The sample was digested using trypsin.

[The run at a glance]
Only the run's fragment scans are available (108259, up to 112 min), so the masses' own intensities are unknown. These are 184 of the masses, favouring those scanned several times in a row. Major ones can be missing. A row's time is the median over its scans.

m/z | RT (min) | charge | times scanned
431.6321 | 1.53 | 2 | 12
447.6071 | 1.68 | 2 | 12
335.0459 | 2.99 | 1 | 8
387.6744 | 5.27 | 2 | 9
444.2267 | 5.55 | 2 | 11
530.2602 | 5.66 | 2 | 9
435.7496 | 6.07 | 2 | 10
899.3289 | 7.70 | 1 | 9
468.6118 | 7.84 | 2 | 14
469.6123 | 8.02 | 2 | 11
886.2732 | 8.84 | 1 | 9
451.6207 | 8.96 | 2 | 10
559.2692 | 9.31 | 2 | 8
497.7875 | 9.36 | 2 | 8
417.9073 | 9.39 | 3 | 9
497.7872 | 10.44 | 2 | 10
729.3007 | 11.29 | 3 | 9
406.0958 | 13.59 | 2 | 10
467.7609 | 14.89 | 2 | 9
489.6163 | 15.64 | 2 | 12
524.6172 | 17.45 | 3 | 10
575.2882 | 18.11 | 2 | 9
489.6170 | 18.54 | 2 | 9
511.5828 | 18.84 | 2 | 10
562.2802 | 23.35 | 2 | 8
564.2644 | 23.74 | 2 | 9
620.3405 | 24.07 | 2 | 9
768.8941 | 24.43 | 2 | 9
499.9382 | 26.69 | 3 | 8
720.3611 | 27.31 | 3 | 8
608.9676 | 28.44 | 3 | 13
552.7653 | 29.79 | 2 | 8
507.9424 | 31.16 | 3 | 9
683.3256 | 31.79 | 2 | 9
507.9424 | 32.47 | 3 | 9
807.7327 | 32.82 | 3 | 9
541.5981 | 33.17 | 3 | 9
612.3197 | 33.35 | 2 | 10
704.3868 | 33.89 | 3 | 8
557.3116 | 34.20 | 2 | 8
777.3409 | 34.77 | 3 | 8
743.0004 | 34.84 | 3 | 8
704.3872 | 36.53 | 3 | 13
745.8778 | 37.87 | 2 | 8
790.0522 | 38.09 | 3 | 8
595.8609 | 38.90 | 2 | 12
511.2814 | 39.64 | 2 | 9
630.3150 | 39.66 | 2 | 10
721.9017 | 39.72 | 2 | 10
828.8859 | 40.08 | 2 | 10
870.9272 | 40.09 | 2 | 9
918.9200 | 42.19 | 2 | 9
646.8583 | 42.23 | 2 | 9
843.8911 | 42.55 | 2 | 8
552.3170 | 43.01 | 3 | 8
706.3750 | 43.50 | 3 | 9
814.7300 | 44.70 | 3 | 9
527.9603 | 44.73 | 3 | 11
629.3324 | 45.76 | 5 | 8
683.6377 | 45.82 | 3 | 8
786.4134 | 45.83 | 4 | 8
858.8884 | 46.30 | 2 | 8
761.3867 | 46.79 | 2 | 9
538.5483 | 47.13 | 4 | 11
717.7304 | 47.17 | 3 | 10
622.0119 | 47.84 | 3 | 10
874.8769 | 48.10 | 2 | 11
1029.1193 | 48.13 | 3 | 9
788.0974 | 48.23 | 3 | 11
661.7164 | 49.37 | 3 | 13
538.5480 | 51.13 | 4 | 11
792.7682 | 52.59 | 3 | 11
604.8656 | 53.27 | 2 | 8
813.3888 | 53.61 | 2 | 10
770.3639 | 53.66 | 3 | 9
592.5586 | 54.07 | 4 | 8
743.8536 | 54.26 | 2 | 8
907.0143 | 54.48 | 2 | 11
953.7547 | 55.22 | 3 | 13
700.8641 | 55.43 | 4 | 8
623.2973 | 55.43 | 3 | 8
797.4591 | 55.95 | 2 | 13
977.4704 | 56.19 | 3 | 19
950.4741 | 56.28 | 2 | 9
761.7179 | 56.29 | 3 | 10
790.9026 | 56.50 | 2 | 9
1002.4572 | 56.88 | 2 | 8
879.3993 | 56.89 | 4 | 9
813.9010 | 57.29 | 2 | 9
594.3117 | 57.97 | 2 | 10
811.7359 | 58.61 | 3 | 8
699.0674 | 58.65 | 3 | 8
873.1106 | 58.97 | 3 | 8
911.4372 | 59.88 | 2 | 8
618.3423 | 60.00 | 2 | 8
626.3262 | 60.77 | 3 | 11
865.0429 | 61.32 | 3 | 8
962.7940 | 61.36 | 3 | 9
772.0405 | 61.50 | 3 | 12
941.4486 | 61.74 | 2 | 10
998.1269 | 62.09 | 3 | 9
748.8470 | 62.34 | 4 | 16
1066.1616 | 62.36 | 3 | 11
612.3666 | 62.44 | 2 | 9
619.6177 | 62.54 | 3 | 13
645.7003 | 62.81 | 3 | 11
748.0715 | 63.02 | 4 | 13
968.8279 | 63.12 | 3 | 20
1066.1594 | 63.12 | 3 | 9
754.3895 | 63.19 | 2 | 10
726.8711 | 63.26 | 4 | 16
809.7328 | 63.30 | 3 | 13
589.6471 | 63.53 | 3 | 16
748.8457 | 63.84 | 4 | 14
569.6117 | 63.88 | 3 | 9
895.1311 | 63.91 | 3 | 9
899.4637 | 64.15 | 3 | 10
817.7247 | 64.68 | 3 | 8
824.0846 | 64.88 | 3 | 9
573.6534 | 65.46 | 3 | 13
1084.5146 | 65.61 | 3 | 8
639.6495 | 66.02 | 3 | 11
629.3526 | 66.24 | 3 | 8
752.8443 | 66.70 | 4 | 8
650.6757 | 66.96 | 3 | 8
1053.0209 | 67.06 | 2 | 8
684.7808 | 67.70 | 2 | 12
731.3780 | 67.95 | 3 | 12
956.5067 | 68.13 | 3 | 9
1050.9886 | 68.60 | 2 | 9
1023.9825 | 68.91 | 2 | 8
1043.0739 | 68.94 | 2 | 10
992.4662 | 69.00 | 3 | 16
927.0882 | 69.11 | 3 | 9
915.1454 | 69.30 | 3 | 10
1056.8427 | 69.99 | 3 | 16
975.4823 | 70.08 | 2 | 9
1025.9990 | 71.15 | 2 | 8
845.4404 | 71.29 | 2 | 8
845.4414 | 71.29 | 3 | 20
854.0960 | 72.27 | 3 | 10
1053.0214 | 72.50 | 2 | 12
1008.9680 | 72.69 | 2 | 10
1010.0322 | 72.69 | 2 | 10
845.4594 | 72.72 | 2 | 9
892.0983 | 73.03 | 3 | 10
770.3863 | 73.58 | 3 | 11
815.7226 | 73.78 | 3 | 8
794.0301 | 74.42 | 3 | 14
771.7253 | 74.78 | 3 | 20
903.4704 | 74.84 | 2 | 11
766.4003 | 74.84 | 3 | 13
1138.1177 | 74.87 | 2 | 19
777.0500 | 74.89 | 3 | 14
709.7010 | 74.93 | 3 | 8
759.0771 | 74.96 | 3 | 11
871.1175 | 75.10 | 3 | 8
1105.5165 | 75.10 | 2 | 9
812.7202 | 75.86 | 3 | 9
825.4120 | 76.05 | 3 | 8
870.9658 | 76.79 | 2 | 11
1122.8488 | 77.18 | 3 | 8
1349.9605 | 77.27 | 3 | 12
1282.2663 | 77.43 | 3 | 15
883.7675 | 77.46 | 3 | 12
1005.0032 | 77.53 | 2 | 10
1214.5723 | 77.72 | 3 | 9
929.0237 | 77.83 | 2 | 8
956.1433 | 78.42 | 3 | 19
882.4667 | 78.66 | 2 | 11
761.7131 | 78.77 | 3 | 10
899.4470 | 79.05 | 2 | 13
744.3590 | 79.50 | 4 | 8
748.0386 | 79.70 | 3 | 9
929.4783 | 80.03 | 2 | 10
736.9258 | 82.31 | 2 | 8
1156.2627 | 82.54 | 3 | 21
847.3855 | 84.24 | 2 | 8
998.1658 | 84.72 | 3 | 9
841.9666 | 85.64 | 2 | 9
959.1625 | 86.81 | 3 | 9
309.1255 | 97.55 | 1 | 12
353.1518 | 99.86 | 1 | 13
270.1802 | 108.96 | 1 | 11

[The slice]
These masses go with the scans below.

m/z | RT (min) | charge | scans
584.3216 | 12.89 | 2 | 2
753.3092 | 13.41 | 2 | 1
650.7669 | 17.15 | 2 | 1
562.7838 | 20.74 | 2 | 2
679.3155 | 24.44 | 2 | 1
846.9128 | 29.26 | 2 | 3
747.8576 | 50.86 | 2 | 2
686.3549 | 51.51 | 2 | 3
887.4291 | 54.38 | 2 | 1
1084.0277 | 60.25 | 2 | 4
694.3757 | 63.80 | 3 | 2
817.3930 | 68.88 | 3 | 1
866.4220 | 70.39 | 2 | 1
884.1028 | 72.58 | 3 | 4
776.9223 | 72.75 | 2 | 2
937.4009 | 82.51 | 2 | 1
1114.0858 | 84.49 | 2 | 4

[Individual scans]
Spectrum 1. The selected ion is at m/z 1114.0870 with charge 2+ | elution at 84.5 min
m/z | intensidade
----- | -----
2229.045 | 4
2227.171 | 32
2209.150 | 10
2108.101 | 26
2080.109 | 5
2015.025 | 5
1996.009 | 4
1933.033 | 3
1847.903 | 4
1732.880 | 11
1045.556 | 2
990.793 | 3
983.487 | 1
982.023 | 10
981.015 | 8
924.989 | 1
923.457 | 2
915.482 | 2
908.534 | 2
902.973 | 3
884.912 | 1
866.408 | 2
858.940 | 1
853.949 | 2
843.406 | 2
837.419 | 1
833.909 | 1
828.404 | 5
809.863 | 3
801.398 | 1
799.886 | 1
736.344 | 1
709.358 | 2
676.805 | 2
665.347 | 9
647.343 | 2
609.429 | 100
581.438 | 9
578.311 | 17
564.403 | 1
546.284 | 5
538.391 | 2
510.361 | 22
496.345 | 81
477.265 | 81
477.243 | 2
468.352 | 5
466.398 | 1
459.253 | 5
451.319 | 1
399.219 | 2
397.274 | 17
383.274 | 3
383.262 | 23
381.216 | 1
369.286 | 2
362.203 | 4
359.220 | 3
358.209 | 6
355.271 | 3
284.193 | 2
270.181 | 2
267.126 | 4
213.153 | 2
Ions assigned:
  267.126 y2 +FT
  477.265 y4 +PL
  578.311 y5 +T
  665.347 y6 +S
  828.404 y7 +Y
  809.863 y14^2
  866.408 y15^2 +L
  2015.025 y18 +VAL
  383.262 b4
  496.345 b5 +L
  609.429 b6 +L
  908.534 b9 +PDS
  981.015 b18^2
  2108.101 b19 +F
  362.203 y3-18
  459.253 y4-18
  647.343 y6-18
  1732.880 b16-18
  915.482 b17-18^2
  1045.556 b19-18^2
  468.352 a5
  581.438 a6
  284.193 int(IVA)
  358.209 int(PLF)
  397.274 int(IVAL)
  399.219 int(STPL)
Ranked matches:
#1 VIVALLPDSGDRYYSTPLFT: 0.99

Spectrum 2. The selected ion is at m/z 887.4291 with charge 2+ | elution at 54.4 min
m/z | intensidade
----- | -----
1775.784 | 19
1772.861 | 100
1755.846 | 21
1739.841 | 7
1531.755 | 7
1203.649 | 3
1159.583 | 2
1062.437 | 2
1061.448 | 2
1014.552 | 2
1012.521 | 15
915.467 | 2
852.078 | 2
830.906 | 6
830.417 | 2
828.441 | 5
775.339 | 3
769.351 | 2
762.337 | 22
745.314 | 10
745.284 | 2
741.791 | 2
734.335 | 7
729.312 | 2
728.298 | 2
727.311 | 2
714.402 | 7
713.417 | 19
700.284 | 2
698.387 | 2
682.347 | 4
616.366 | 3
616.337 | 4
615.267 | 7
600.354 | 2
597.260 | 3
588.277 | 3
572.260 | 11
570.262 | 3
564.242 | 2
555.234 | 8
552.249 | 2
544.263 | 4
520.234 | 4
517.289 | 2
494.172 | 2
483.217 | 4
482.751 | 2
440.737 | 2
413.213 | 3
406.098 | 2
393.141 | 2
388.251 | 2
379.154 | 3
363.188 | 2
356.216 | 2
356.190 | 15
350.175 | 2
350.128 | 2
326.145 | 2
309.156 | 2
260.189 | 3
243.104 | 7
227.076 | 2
Ions assigned:
  388.251 y3 +QLK
  517.289 y4 +E
  616.366 y5 +V
  713.417 y6 +P
  828.441 y7 +D
  915.467 y8 +S
  1012.521 y9 +P
  1159.583 y10 +F
  1531.755 y14
  830.417 y15^2 +Q
  243.104 b2 +NQ
  356.190 b3 +L
  413.213 b4 +G
  615.267 b6 +SD
  762.337 b7 +F
  1061.448 b10 +PSD
  483.217 b5-17
  597.260 b6-18
  745.314 b7-17
Ranked matches:
#1 NQLGSDFPSDPVEQLK: 0.99

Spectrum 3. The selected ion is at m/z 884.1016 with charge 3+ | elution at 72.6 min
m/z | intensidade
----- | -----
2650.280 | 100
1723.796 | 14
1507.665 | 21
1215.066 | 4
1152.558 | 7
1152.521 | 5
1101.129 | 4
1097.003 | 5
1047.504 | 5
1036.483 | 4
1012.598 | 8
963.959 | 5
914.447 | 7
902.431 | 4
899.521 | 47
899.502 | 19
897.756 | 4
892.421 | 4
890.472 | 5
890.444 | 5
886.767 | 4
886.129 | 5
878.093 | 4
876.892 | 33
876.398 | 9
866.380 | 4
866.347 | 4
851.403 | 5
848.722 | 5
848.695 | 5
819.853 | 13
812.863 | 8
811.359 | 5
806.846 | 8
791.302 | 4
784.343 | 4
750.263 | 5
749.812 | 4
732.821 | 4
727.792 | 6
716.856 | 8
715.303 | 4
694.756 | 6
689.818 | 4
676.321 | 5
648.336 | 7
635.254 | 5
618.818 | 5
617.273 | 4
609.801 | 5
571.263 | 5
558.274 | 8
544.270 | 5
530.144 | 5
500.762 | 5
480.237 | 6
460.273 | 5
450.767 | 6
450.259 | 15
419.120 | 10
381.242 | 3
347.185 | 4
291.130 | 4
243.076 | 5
Ions assigned:
  347.185 y3 +AEK
  460.273 y4 +I
  899.521 y8
  450.259 y8^2
  1012.598 y9 +L
  716.856 y12^2 +C(cam)EM
  648.336 b6
  890.472 b8 +EI
  609.801 b11^2 +AQE
  689.818 b12^2 +C(cam)
  1507.665 b13 +E
  819.853 b14^2 +M
  876.398 b15^2 +L
  1152.558 b20^2
  811.359 b14-17^2
  878.093 precursor-18^3
  2650.280 precursor
  419.120 int(EC(cam)E)
Ranked matches:
#1 GFKSDIEIAQEC(cam)EMLPITQIAEK: 0.90

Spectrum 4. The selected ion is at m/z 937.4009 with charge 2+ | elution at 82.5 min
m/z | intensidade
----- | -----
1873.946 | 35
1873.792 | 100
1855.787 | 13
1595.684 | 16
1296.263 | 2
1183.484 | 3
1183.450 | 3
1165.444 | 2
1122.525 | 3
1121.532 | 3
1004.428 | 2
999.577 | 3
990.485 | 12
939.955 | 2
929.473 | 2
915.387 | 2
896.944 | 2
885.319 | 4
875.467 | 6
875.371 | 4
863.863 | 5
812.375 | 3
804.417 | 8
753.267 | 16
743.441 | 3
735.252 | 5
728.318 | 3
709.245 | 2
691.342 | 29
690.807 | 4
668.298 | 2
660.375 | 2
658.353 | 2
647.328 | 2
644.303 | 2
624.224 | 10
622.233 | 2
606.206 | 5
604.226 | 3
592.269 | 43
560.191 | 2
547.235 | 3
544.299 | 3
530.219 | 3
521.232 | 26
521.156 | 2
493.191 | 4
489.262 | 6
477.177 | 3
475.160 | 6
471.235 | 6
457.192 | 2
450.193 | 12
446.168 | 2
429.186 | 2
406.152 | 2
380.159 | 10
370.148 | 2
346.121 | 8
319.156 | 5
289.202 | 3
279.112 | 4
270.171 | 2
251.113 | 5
Ions assigned:
  319.156 y3 +DGK
  450.193 y4 +M
  521.232 y5 +A
  592.269 y6 +A
  691.342 y7 +V
  804.417 y8 +L
  875.467 y9 +A
  990.485 y10 +D
  1121.532 y11 +M
  1595.684 y15
  863.863 y16^2 +M
  279.112 b2 +FM
  380.159 b3 +T
  624.224 b5 +DE
  753.267 b6 +E
  1183.450 b10
  477.177 b4-18
  606.206 b5-18
  735.252 b6-18
  1165.444 b10-18
  346.121 int(TDE)
  475.160 int(TDEE)
Ranked matches:
#1 FMTDEEMDALVAAMDGK: 0.99

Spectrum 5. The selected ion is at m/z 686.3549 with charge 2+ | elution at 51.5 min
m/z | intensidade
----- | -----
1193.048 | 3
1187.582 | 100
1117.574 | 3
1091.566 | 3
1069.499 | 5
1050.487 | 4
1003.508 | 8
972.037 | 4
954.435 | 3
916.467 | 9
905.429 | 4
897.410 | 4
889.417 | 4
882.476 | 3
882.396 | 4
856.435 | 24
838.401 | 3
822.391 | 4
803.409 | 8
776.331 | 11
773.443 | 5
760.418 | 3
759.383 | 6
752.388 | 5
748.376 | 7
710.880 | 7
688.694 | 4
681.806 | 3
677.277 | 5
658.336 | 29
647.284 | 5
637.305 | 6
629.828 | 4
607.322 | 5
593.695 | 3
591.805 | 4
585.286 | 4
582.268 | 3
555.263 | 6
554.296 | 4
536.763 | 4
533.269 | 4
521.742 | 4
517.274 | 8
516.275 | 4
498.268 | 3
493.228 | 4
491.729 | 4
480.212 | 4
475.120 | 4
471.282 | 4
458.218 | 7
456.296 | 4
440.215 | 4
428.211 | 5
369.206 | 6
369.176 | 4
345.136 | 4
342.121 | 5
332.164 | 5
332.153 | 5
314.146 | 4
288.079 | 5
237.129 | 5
Ions assigned:
  658.336 y6
  759.383 y7 +T
  856.435 y8 +P
  1003.508 y9 +F
  1187.582 y11 +PS
  629.828 y12^2 +A
  369.206 b4
  516.275 b5 +F
  536.763 y10-18^2
  585.286 y11-18^2
  498.268 b5-18
Ranked matches:
#1 IAPSFPTPEDLGK: 0.99

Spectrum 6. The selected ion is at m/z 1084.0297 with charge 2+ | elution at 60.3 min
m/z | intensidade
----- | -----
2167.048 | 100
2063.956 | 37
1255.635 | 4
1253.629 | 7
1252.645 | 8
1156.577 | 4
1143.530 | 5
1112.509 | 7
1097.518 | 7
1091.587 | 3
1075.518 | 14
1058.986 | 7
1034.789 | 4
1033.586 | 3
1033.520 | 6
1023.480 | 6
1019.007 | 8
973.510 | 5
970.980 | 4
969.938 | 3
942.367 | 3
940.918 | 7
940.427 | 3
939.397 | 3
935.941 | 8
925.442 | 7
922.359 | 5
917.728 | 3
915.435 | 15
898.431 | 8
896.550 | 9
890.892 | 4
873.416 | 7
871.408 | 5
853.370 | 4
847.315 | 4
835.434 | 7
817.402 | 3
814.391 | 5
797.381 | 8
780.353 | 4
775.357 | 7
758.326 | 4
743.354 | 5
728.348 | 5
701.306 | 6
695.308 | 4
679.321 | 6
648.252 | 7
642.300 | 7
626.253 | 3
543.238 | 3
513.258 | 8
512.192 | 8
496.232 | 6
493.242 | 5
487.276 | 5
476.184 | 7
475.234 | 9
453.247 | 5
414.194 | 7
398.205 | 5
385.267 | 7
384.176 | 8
Ions assigned:
  1252.645 y11
  414.194 b4
  513.258 b5 +V
  642.300 b6 +E
  743.354 b7 +T
  814.391 b8 +A
  915.435 b9 +T
  853.370 y7-17
  496.232 b5-17
  797.381 b8-17
  898.431 b9-17
  1075.518 precursor-17^2
  2167.048 precursor
Ranked matches:
#1 NIADVETATPATINTYDVMK: 0.90

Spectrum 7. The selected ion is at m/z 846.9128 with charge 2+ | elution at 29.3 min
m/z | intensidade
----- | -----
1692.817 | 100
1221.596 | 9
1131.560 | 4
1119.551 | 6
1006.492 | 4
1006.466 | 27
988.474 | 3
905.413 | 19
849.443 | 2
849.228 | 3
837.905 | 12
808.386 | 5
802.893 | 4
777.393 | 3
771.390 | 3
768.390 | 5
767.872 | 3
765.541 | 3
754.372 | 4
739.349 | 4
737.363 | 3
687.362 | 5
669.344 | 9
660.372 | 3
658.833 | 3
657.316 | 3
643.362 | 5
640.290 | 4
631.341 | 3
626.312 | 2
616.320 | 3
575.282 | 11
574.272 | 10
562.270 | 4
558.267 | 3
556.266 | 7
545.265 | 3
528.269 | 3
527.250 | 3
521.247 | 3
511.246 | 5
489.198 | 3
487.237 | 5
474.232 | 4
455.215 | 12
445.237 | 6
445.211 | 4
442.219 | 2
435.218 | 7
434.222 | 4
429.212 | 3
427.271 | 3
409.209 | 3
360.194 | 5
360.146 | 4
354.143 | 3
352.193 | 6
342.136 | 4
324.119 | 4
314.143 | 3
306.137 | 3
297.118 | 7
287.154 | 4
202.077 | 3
Ions assigned:
  434.222 y4
  562.270 y5 +Q
  905.413 y8 +EDV
  1006.466 y9 +T
  1119.551 y10 +L
  767.872 y15^2
  360.146 b5
  574.272 b7 +IT
  687.362 b8 +L
  1131.560 b12
  545.265 y5-17
  988.474 y9-18
  658.833 y12-17^2
  802.893 y16-17^2
  342.136 b5-18
  455.215 b6-18
  556.266 b7-18
  669.344 b8-18
  837.905 precursor-18^2
  1692.817 precursor
Ranked matches:
#1 ASGGSITLTEDVQEGTK: 0.90

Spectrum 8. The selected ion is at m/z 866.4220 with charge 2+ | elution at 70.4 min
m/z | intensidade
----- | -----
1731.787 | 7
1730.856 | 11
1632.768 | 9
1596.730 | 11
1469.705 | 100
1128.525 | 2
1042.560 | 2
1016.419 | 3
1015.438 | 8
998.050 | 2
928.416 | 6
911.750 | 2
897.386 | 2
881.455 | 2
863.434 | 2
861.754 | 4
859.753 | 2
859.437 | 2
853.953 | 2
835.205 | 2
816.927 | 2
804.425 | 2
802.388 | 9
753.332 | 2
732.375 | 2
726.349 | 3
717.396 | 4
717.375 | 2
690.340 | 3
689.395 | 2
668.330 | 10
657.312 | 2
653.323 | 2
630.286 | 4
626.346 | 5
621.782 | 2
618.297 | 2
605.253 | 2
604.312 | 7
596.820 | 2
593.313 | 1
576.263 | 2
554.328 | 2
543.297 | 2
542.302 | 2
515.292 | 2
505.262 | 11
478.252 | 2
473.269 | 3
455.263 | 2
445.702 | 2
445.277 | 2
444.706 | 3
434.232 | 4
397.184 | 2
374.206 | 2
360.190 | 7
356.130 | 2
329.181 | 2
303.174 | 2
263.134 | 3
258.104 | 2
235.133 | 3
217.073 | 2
Ions assigned:
  434.232 y4
  505.262 y5 +A
  668.330 y6 +Y
  928.416 y8 +EM
  1015.438 y9 +S
  1128.525 y10 +L
  630.286 y11^2 +M
  1469.705 y13 +PI
  1632.768 y14 +Y
  263.134 b2 +VY
  360.190 b3 +P
  473.269 b4 +I
  604.312 b5 +M
  717.396 b6 +L
  804.425 b7 +S
  621.782 y11-17^2
  726.349 y13-18^2
  455.263 b4-18
  445.277 a4
  689.395 a6
  374.206 int(YPI)
Ranked matches:
#1 VYPIMLSEMYASATR: 0.99

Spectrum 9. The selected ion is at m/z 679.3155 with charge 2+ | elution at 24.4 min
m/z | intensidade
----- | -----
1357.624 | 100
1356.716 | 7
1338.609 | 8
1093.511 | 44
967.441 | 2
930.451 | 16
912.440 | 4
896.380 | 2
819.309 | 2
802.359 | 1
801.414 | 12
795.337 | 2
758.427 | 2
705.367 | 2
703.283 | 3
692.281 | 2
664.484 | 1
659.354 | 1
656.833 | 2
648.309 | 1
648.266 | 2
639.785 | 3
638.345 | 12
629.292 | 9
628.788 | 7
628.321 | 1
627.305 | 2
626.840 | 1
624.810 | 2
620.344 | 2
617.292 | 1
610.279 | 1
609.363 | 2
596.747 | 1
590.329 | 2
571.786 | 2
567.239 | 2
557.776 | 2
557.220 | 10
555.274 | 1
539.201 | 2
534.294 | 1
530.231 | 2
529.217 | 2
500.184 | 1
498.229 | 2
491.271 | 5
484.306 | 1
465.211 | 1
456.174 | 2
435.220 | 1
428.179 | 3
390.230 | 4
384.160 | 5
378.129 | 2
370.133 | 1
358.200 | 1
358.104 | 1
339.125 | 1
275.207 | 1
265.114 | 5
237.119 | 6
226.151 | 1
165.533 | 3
Ions assigned:
  275.207 y2 +KK
  390.230 y3 +D
  491.271 y4 +T
  638.345 y5 +F
  801.414 y6 +Y
  930.451 y7 +E
  1093.511 y8 +Y
  628.788 y9^2 +Y
  265.114 b2 +TY
  428.179 b3 +Y
  557.220 b4 +E
  620.344 y5-18
  912.440 y7-18
  539.201 b4-18
  237.119 a2
  1357.624 precursor
  456.174 int(YYE)
  629.292 y9^2 13C
Ranked matches:
#1 TYYEYFTDKK: 0.99

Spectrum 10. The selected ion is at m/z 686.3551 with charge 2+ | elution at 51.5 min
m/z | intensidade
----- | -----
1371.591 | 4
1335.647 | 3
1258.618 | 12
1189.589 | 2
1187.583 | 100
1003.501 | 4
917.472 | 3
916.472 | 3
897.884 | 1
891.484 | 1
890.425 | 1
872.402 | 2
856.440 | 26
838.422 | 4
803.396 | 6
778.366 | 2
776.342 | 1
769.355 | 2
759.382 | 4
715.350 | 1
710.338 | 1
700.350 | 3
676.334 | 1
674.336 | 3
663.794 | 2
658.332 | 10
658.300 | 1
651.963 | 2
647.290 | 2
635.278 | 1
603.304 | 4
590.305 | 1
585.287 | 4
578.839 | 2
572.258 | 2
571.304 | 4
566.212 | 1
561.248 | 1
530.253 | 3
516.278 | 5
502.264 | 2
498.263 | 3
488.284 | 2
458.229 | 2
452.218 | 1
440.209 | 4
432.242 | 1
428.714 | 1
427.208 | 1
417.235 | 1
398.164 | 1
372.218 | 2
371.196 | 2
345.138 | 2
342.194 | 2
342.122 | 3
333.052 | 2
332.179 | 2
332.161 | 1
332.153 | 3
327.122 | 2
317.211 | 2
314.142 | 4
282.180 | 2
The same precursor as scan 5 and at about the same time. Recurring here: scan 5's b5, y6, y7, y8, y9 and y11.
Ions assigned:
  432.242 y4
  658.332 y6 +PE
  759.382 y7 +T
  856.440 y8 +P
  1003.501 y9 +F
  1187.583 y11 +PS
  1258.618 y12 +A
  282.180 b3 +IAP
  516.278 b5 +SF
  838.422 y8-18
  585.287 y11-18^2
  498.263 b5-18
  488.284 a5
  530.253 int(PSFPT)
Ranked matches:
#1 IAPSFPTPEDLGK: 0.99

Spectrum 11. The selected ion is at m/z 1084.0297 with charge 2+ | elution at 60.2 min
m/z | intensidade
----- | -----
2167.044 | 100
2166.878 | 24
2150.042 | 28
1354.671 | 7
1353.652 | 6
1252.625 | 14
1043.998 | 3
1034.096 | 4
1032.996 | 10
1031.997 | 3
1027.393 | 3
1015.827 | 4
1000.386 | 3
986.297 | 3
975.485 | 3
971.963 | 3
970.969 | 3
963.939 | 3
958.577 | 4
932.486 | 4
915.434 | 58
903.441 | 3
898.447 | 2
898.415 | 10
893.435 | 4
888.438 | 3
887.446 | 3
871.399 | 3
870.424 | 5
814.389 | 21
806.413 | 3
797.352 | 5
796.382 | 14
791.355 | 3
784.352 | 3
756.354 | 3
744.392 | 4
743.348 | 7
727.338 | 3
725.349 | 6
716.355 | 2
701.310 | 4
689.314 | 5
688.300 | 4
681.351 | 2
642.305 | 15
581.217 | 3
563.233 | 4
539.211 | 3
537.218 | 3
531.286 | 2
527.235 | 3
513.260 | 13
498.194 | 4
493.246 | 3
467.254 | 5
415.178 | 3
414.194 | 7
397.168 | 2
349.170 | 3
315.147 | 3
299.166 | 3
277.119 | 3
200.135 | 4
Same precursor as scan 6 and at about the same time. The peaks in common include scan 6's b4, b5, b6, b7, b8, b9 and y11.
Ions assigned:
  756.354 y6
  1252.625 y11
  1353.652 y12 +T
  299.166 b3 +NIA
  414.194 b4 +D
  513.260 b5 +V
  642.305 b6 +E
  743.348 b7 +T
  814.389 b8 +A
  915.434 b9 +T
  397.168 b4-17
  725.349 b7-18
  796.382 b8-18
  797.352 b8-17
  898.415 b9-17
  200.135 a2
  2167.044 precursor
  415.178 int(ADVE)
Ranked matches:
#1 NIADVETATPATINTYDVMK: 0.90

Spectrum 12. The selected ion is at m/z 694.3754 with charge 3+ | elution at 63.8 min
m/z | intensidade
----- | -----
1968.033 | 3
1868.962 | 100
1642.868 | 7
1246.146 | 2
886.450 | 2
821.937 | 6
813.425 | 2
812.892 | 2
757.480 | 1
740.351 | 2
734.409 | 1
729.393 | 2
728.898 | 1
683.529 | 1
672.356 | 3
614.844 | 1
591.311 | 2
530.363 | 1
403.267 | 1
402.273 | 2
Ions assigned:
  402.273 y4
  530.363 y5 +K
  757.480 y7 +NL
  614.844 y11^2
  672.356 y12^2 +D
  728.898 y13^2 +I
  1642.868 y14 +W
  821.937 y14^2
  886.450 y15^2 +E
  591.311 y15^3
  1868.962 y16 +P
  1968.033 y17 +V
  813.425 y14-17^2
  740.351 int(PEWIDV)
Ranked matches:
#1 LVPEWIDVDQENLKGVVK: 0.99

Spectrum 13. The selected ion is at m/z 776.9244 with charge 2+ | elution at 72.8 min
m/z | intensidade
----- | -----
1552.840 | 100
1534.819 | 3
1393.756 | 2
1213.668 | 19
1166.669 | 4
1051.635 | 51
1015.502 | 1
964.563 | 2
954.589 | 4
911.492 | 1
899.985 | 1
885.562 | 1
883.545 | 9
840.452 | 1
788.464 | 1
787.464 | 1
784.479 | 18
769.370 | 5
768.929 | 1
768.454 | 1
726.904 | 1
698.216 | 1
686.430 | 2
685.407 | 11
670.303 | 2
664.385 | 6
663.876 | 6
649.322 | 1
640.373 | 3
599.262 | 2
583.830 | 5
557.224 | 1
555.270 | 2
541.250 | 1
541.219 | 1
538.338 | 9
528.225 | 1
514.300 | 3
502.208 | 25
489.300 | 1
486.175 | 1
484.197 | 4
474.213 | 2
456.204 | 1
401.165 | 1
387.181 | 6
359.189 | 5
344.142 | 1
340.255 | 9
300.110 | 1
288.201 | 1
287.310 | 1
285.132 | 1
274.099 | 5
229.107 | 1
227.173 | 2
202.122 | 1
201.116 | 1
Ions assigned:
  288.201 y2 +IR
  538.338 y4 +HL
  685.407 y5 +F
  784.479 y6 +V
  883.545 y7 +V
  954.589 y8 +A
  1051.635 y9 +P
  1166.669 y10 +D
  583.830 y10^2
  640.373 y11^2 +I
  274.099 b3 +TGD
  387.181 b4 +I
  502.208 b5 +D
  599.262 b6 +P
  670.303 b7 +A
  769.370 b8 +V
  1015.502 b10 +VF
  484.197 b5-18
  359.189 a4
  474.213 a5
  1552.840 precursor
  227.173 int(LI)
  285.132 int(FH)
  344.142 int(DID)
  401.165 int(GDID)
  514.300 int(PAVVF)
Ranked matches:
#1 TGDIDPAVVFHLIR: 0.99

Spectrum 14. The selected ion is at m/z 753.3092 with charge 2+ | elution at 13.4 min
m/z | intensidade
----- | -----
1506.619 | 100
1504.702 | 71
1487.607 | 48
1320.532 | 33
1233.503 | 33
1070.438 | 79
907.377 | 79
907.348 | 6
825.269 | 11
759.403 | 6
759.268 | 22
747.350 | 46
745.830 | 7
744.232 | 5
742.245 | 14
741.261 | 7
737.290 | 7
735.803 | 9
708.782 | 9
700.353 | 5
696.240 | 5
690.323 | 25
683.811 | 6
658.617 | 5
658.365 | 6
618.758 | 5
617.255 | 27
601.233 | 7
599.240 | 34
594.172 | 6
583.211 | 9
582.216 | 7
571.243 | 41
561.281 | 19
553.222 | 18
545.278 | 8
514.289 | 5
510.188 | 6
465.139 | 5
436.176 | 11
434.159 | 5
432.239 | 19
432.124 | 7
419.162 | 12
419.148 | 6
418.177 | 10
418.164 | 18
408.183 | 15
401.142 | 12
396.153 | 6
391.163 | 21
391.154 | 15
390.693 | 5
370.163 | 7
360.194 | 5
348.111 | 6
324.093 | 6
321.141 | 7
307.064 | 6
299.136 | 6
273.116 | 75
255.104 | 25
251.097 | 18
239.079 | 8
Ions assigned:
  432.239 y4
  561.281 y5 +E
  690.323 y6 +E
  747.350 y7 +G
  907.377 y8 +C(cam)
  1070.438 y9 +Y
  1233.503 y10 +Y
  617.255 y10^2
  1320.532 y11 +S
  273.116 b3 +ANS
  436.176 b4 +Y
  599.240 b5 +Y
  759.268 b6 +C(cam)
  708.782 y12-18^2
  255.104 b3-18
  418.177 b4-18
  419.148 b4-17
  582.216 b5-17
  741.261 b6-18
  742.245 b6-17
  408.183 a4
  571.243 a5
Ranked matches:
#1 ANSYYC(cam)GEEGEVK: 0.99

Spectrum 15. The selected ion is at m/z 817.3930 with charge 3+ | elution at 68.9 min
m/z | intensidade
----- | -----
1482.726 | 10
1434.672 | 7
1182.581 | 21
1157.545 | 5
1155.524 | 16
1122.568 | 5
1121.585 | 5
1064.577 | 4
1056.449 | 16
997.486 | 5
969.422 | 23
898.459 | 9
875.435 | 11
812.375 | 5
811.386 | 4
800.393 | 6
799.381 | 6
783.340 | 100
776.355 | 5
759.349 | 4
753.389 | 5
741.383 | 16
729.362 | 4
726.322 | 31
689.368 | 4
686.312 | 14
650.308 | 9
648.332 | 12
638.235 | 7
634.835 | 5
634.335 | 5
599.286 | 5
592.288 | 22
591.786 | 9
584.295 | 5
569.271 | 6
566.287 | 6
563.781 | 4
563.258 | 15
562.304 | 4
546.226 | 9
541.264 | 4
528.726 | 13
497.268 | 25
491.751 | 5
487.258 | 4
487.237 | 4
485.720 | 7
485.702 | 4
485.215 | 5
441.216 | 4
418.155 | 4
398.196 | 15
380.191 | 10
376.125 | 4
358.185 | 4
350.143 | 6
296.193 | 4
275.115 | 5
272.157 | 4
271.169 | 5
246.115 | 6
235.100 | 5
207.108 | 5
Ions assigned:
  563.258 y5
  726.322 y6 +Y
  783.340 y7 +G
  969.422 y8 +W
  485.215 y8^2
  1056.449 y9 +S
  528.726 y9^2
  1155.524 y10 +V
  398.196 b5
  497.268 b6 +V
  584.295 b7 +S
  997.486 b11
  1182.581 b13 +QG
  546.226 y5-17
  569.271 y10-18^2
  380.191 b5-18
  566.287 b7-18
  811.386 precursor-18^3
  296.193 int(PVV)
Ranked matches:
#1 SGGPVVSNGELQGIVSWGYGC(cam)AQK: 0.90

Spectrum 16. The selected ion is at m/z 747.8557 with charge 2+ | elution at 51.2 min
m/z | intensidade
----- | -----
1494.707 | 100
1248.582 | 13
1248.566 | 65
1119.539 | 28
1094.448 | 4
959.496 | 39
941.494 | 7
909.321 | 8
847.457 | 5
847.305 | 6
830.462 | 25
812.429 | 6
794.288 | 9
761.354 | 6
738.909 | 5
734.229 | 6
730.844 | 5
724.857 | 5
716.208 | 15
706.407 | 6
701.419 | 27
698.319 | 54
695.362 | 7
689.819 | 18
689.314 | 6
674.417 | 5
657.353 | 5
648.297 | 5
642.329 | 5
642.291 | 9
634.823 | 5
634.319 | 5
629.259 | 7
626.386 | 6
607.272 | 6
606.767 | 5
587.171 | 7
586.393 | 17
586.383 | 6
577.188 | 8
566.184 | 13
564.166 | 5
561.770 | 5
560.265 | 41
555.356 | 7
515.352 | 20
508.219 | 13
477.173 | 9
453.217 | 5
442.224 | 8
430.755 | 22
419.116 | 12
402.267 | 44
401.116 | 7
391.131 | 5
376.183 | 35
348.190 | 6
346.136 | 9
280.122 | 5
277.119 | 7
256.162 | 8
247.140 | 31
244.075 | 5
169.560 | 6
Ions assigned: -
Ranked matches: no peptide assigned

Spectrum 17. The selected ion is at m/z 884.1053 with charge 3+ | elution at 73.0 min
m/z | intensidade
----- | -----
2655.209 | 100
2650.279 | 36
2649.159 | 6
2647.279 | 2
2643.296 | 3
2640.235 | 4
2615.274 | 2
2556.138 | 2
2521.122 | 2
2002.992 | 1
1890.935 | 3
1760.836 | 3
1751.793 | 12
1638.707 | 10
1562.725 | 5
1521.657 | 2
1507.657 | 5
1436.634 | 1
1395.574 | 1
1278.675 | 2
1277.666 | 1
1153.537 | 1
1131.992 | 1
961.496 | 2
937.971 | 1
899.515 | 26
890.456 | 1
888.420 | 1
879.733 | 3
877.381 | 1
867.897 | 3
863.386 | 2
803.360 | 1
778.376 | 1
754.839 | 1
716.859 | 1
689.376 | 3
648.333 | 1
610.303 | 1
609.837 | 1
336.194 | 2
The same precursor as scan 3 and at about the same time. Shared peaks include that scan's b6, b8, b13, y8 and y12^2.
Ions assigned:
  689.376 y6
  899.515 y8 +PI
  716.859 y12^2
  1760.836 y15 +AQE
  2002.992 y17 +EI
  648.333 b6
  890.456 b8 +EI
  961.496 b9 +A
  1507.657 b13
  1638.707 b14 +M
  1751.793 b15 +L
  867.897 b15-17^2
Ranked matches:
#1 GFKSDIEIAQEC(cam)EMLPITQIAEK: 0.90

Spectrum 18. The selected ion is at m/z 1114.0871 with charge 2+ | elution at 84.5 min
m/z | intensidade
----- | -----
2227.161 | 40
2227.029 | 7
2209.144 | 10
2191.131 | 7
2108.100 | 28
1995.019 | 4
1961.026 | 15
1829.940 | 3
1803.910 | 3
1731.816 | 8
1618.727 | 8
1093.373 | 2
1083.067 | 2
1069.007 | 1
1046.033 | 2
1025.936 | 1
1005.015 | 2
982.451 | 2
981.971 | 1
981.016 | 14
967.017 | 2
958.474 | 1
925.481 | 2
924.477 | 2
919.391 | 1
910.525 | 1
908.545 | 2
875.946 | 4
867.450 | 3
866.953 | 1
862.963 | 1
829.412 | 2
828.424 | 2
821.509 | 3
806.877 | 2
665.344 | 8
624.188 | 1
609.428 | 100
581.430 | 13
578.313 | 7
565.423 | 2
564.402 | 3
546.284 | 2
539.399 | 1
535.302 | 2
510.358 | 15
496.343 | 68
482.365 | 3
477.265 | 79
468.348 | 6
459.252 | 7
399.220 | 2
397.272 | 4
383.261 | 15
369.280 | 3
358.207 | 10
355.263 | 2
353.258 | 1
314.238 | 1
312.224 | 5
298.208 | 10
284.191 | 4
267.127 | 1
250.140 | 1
Same precursor as scan 1 and at about the same time. The peaks in common include that scan's b5, b6, b9, b18^2, b19, y4, y5 and y6.
Ions assigned:
  477.265 y4
  578.313 y5 +T
  665.344 y6 +S
  1618.727 y14
  1731.816 y15 +L
  958.474 y17^2 +AL
  312.224 b3 +VIV
  383.261 b4 +A
  496.343 b5 +L
  609.428 b6 +L
  821.509 b8 +PD
  908.545 b9 +S
  875.946 b16^2
  924.477 b17^2 +P
  1961.026 b18 +L
  981.016 b18^2
  2108.100 b19 +F
  459.252 y4-18
  866.953 b16-18^2
  867.450 b16-17^2
  1829.940 b17-18
  1046.033 b19-17^2
  468.348 a5
  581.430 a6
  2227.161 precursor
  298.208 int(ALL)
  358.207 int(PLF)
  399.220 int(STPL)
Ranked matches:
#1 VIVALLPDSGDRYYSTPLFT: 0.99

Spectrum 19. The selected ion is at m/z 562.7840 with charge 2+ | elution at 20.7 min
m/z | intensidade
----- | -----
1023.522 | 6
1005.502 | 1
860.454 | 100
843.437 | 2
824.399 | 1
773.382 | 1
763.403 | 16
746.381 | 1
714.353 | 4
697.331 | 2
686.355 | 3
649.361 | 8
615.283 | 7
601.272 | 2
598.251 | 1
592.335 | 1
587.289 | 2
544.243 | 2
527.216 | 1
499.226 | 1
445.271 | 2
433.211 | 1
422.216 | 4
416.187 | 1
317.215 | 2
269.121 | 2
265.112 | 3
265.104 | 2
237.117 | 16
Ions assigned:
  317.215 y3 +AVK
  445.271 y4 +Q
  592.335 y5 +F
  649.361 y6 +G
  763.403 y7 +N
  860.454 y8 +P
  1023.522 y9 +Y
  265.112 b2 +TY
  746.381 y7-17
  422.216 y8-17^2
  237.117 a2
  269.121 int(PNG)
  416.187 int(PNGF)
  544.243 int(PNGFQ)
  615.283 int(PNGFQA)
Ranked matches:
#1 TYPNGFQAVK: 0.99

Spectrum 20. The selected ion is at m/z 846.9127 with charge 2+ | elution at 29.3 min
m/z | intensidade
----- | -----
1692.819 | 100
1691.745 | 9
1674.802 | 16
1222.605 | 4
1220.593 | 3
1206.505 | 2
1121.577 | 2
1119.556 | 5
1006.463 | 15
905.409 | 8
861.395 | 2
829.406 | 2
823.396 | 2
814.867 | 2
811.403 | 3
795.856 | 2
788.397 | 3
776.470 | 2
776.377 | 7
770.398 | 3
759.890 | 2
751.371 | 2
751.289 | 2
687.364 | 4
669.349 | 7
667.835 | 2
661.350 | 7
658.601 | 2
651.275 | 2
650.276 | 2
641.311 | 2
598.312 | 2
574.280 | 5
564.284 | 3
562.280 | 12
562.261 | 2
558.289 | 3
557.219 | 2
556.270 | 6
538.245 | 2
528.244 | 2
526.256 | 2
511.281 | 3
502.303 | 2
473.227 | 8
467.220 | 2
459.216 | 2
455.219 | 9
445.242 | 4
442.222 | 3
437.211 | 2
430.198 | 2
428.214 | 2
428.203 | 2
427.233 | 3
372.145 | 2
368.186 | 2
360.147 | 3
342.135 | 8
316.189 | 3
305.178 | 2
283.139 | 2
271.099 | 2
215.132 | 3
The same precursor as scan 7 and at about the same time. Recurring here: that scan's b5, b7, b8, y5, y8, y9 and y10.
Ions assigned:
  305.178 y3 +GTK
  562.280 y5 +QE
  661.350 y6 +V
  776.377 y7 +D
  905.409 y8 +E
  1006.463 y9 +T
  1119.556 y10 +L
  1220.593 y11 +T
  811.403 y16^2
  360.147 b5
  473.227 b6 +I
  574.280 b7 +T
  687.364 b8 +L
  788.397 b9 +T
  342.135 b5-18
  455.219 b6-18
  556.270 b7-18
  669.349 b8-18
  770.398 b9-18
  1692.819 precursor
Ranked matches:
#1 ASGGSITLTEDVQEGTK: 0.99

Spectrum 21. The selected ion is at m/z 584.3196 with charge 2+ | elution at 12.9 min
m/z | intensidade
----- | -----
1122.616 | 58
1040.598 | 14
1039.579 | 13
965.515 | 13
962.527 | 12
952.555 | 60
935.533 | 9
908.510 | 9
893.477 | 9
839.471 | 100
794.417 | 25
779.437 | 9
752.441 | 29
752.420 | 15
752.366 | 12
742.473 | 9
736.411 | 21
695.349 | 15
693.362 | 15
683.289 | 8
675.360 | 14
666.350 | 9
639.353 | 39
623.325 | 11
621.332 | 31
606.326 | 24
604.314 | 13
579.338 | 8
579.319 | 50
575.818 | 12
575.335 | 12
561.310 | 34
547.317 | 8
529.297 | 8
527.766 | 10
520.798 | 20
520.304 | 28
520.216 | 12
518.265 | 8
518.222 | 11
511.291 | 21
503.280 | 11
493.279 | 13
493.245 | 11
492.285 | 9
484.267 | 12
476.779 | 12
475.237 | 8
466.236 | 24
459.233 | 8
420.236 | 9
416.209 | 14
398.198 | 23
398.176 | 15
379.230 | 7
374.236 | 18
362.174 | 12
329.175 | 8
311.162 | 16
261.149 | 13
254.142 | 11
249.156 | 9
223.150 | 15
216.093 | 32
Ions assigned:
  374.236 y3 +INK
  511.291 y4 +H
  639.353 y5 +Q
  752.441 y6 +L
  839.471 y7 +S
  420.236 y7^2
  952.555 y8 +L
  476.779 y8^2
  1039.579 y9 +S
  520.304 y9^2
  216.093 b2 +(cam)-AS
  329.175 b3 +L
  416.209 b4 +S
  529.297 b5 +L
  794.417 b7 +QH
  935.533 y8-17
  398.198 b4-18
  575.818 precursor-17^2
  466.236 int(SLQH)
Ranked matches:
#1 (cam)-ASLSLQHINK: 0.90

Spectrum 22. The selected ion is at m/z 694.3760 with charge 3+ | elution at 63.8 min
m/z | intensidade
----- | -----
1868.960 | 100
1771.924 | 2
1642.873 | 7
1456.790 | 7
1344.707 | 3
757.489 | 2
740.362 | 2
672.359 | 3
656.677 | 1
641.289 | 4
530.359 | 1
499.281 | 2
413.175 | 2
Same precursor as scan 12 and at about the same time. Shared peaks include that scan's y5, y7, y12^2, y14 and y16.
Ions assigned:
  530.359 y5
  757.489 y7 +NL
  672.359 y12^2
  1456.790 y13 +I
  1642.873 y14 +W
  1771.924 y15 +E
  1868.960 y16 +P
  499.281 y9-17^2
  641.289 int(PEWID)
  740.362 int(PEWIDV)
Ranked matches:
#1 LVPEWIDVDQENLKGVVK: 0.90

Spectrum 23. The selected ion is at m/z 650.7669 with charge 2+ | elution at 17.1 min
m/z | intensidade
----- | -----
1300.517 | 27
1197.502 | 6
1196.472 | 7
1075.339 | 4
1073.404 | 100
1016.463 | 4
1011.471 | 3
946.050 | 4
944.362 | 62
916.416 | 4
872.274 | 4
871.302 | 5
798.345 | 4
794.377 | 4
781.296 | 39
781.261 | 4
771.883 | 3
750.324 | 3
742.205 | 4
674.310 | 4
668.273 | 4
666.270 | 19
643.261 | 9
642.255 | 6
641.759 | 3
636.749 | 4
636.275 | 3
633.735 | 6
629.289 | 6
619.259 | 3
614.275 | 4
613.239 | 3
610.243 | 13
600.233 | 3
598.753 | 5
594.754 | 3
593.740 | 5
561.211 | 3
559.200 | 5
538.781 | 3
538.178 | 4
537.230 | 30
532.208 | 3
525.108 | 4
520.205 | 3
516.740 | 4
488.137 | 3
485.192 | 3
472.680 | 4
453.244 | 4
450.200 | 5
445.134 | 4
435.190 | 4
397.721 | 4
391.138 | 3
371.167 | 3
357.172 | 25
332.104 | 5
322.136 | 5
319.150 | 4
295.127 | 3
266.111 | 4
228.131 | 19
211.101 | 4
Ions assigned:
  450.200 y4
  537.230 y5 +S
  666.270 y6 +E
  781.296 y7 +D
  944.362 y8 +Y
  472.680 y8^2
  1073.404 y9 +E
  593.740 y10^2 +I
  228.131 b2 +NI
  357.172 b3 +E
  520.205 y5-17
  641.759 precursor-18^2
  642.255 precursor-17^2
  1300.517 precursor
  332.104 int(DES)
Ranked matches:
#1 NIEYDESMDGK: 0.99

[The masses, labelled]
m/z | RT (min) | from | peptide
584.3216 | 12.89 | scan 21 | (cam)-ASLSLQHINK
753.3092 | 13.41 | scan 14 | ANSYYC(cam)GEEGEVK
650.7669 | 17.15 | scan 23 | NIEYDESMDGK
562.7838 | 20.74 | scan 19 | TYPNGFQAVK
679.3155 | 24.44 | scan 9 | TYYEYFTDKK
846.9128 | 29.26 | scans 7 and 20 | ASGGSITLTEDVQEGTK
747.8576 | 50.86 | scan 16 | unassigned
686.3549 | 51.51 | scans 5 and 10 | IAPSFPTPEDLGK
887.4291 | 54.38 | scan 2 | NQLGSDFPSDPVEQLK
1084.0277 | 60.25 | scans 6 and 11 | NIADVETATPATINTYDVMK
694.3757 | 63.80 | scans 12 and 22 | LVPEWIDVDQENLKGVVK
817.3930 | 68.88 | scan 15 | SGGPVVSNGELQGIVSWGYGC(cam)AQK
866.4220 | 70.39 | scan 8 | VYPIMLSEMYASATR
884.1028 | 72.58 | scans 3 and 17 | GFKSDIEIAQEC(cam)EMLPITQIAEK
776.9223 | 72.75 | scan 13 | TGDIDPAVVFHLIR
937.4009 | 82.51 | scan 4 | FMTDEEMDALVAAMDGK
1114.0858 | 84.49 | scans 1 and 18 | VIVALLPDSGDRYYSTPLFT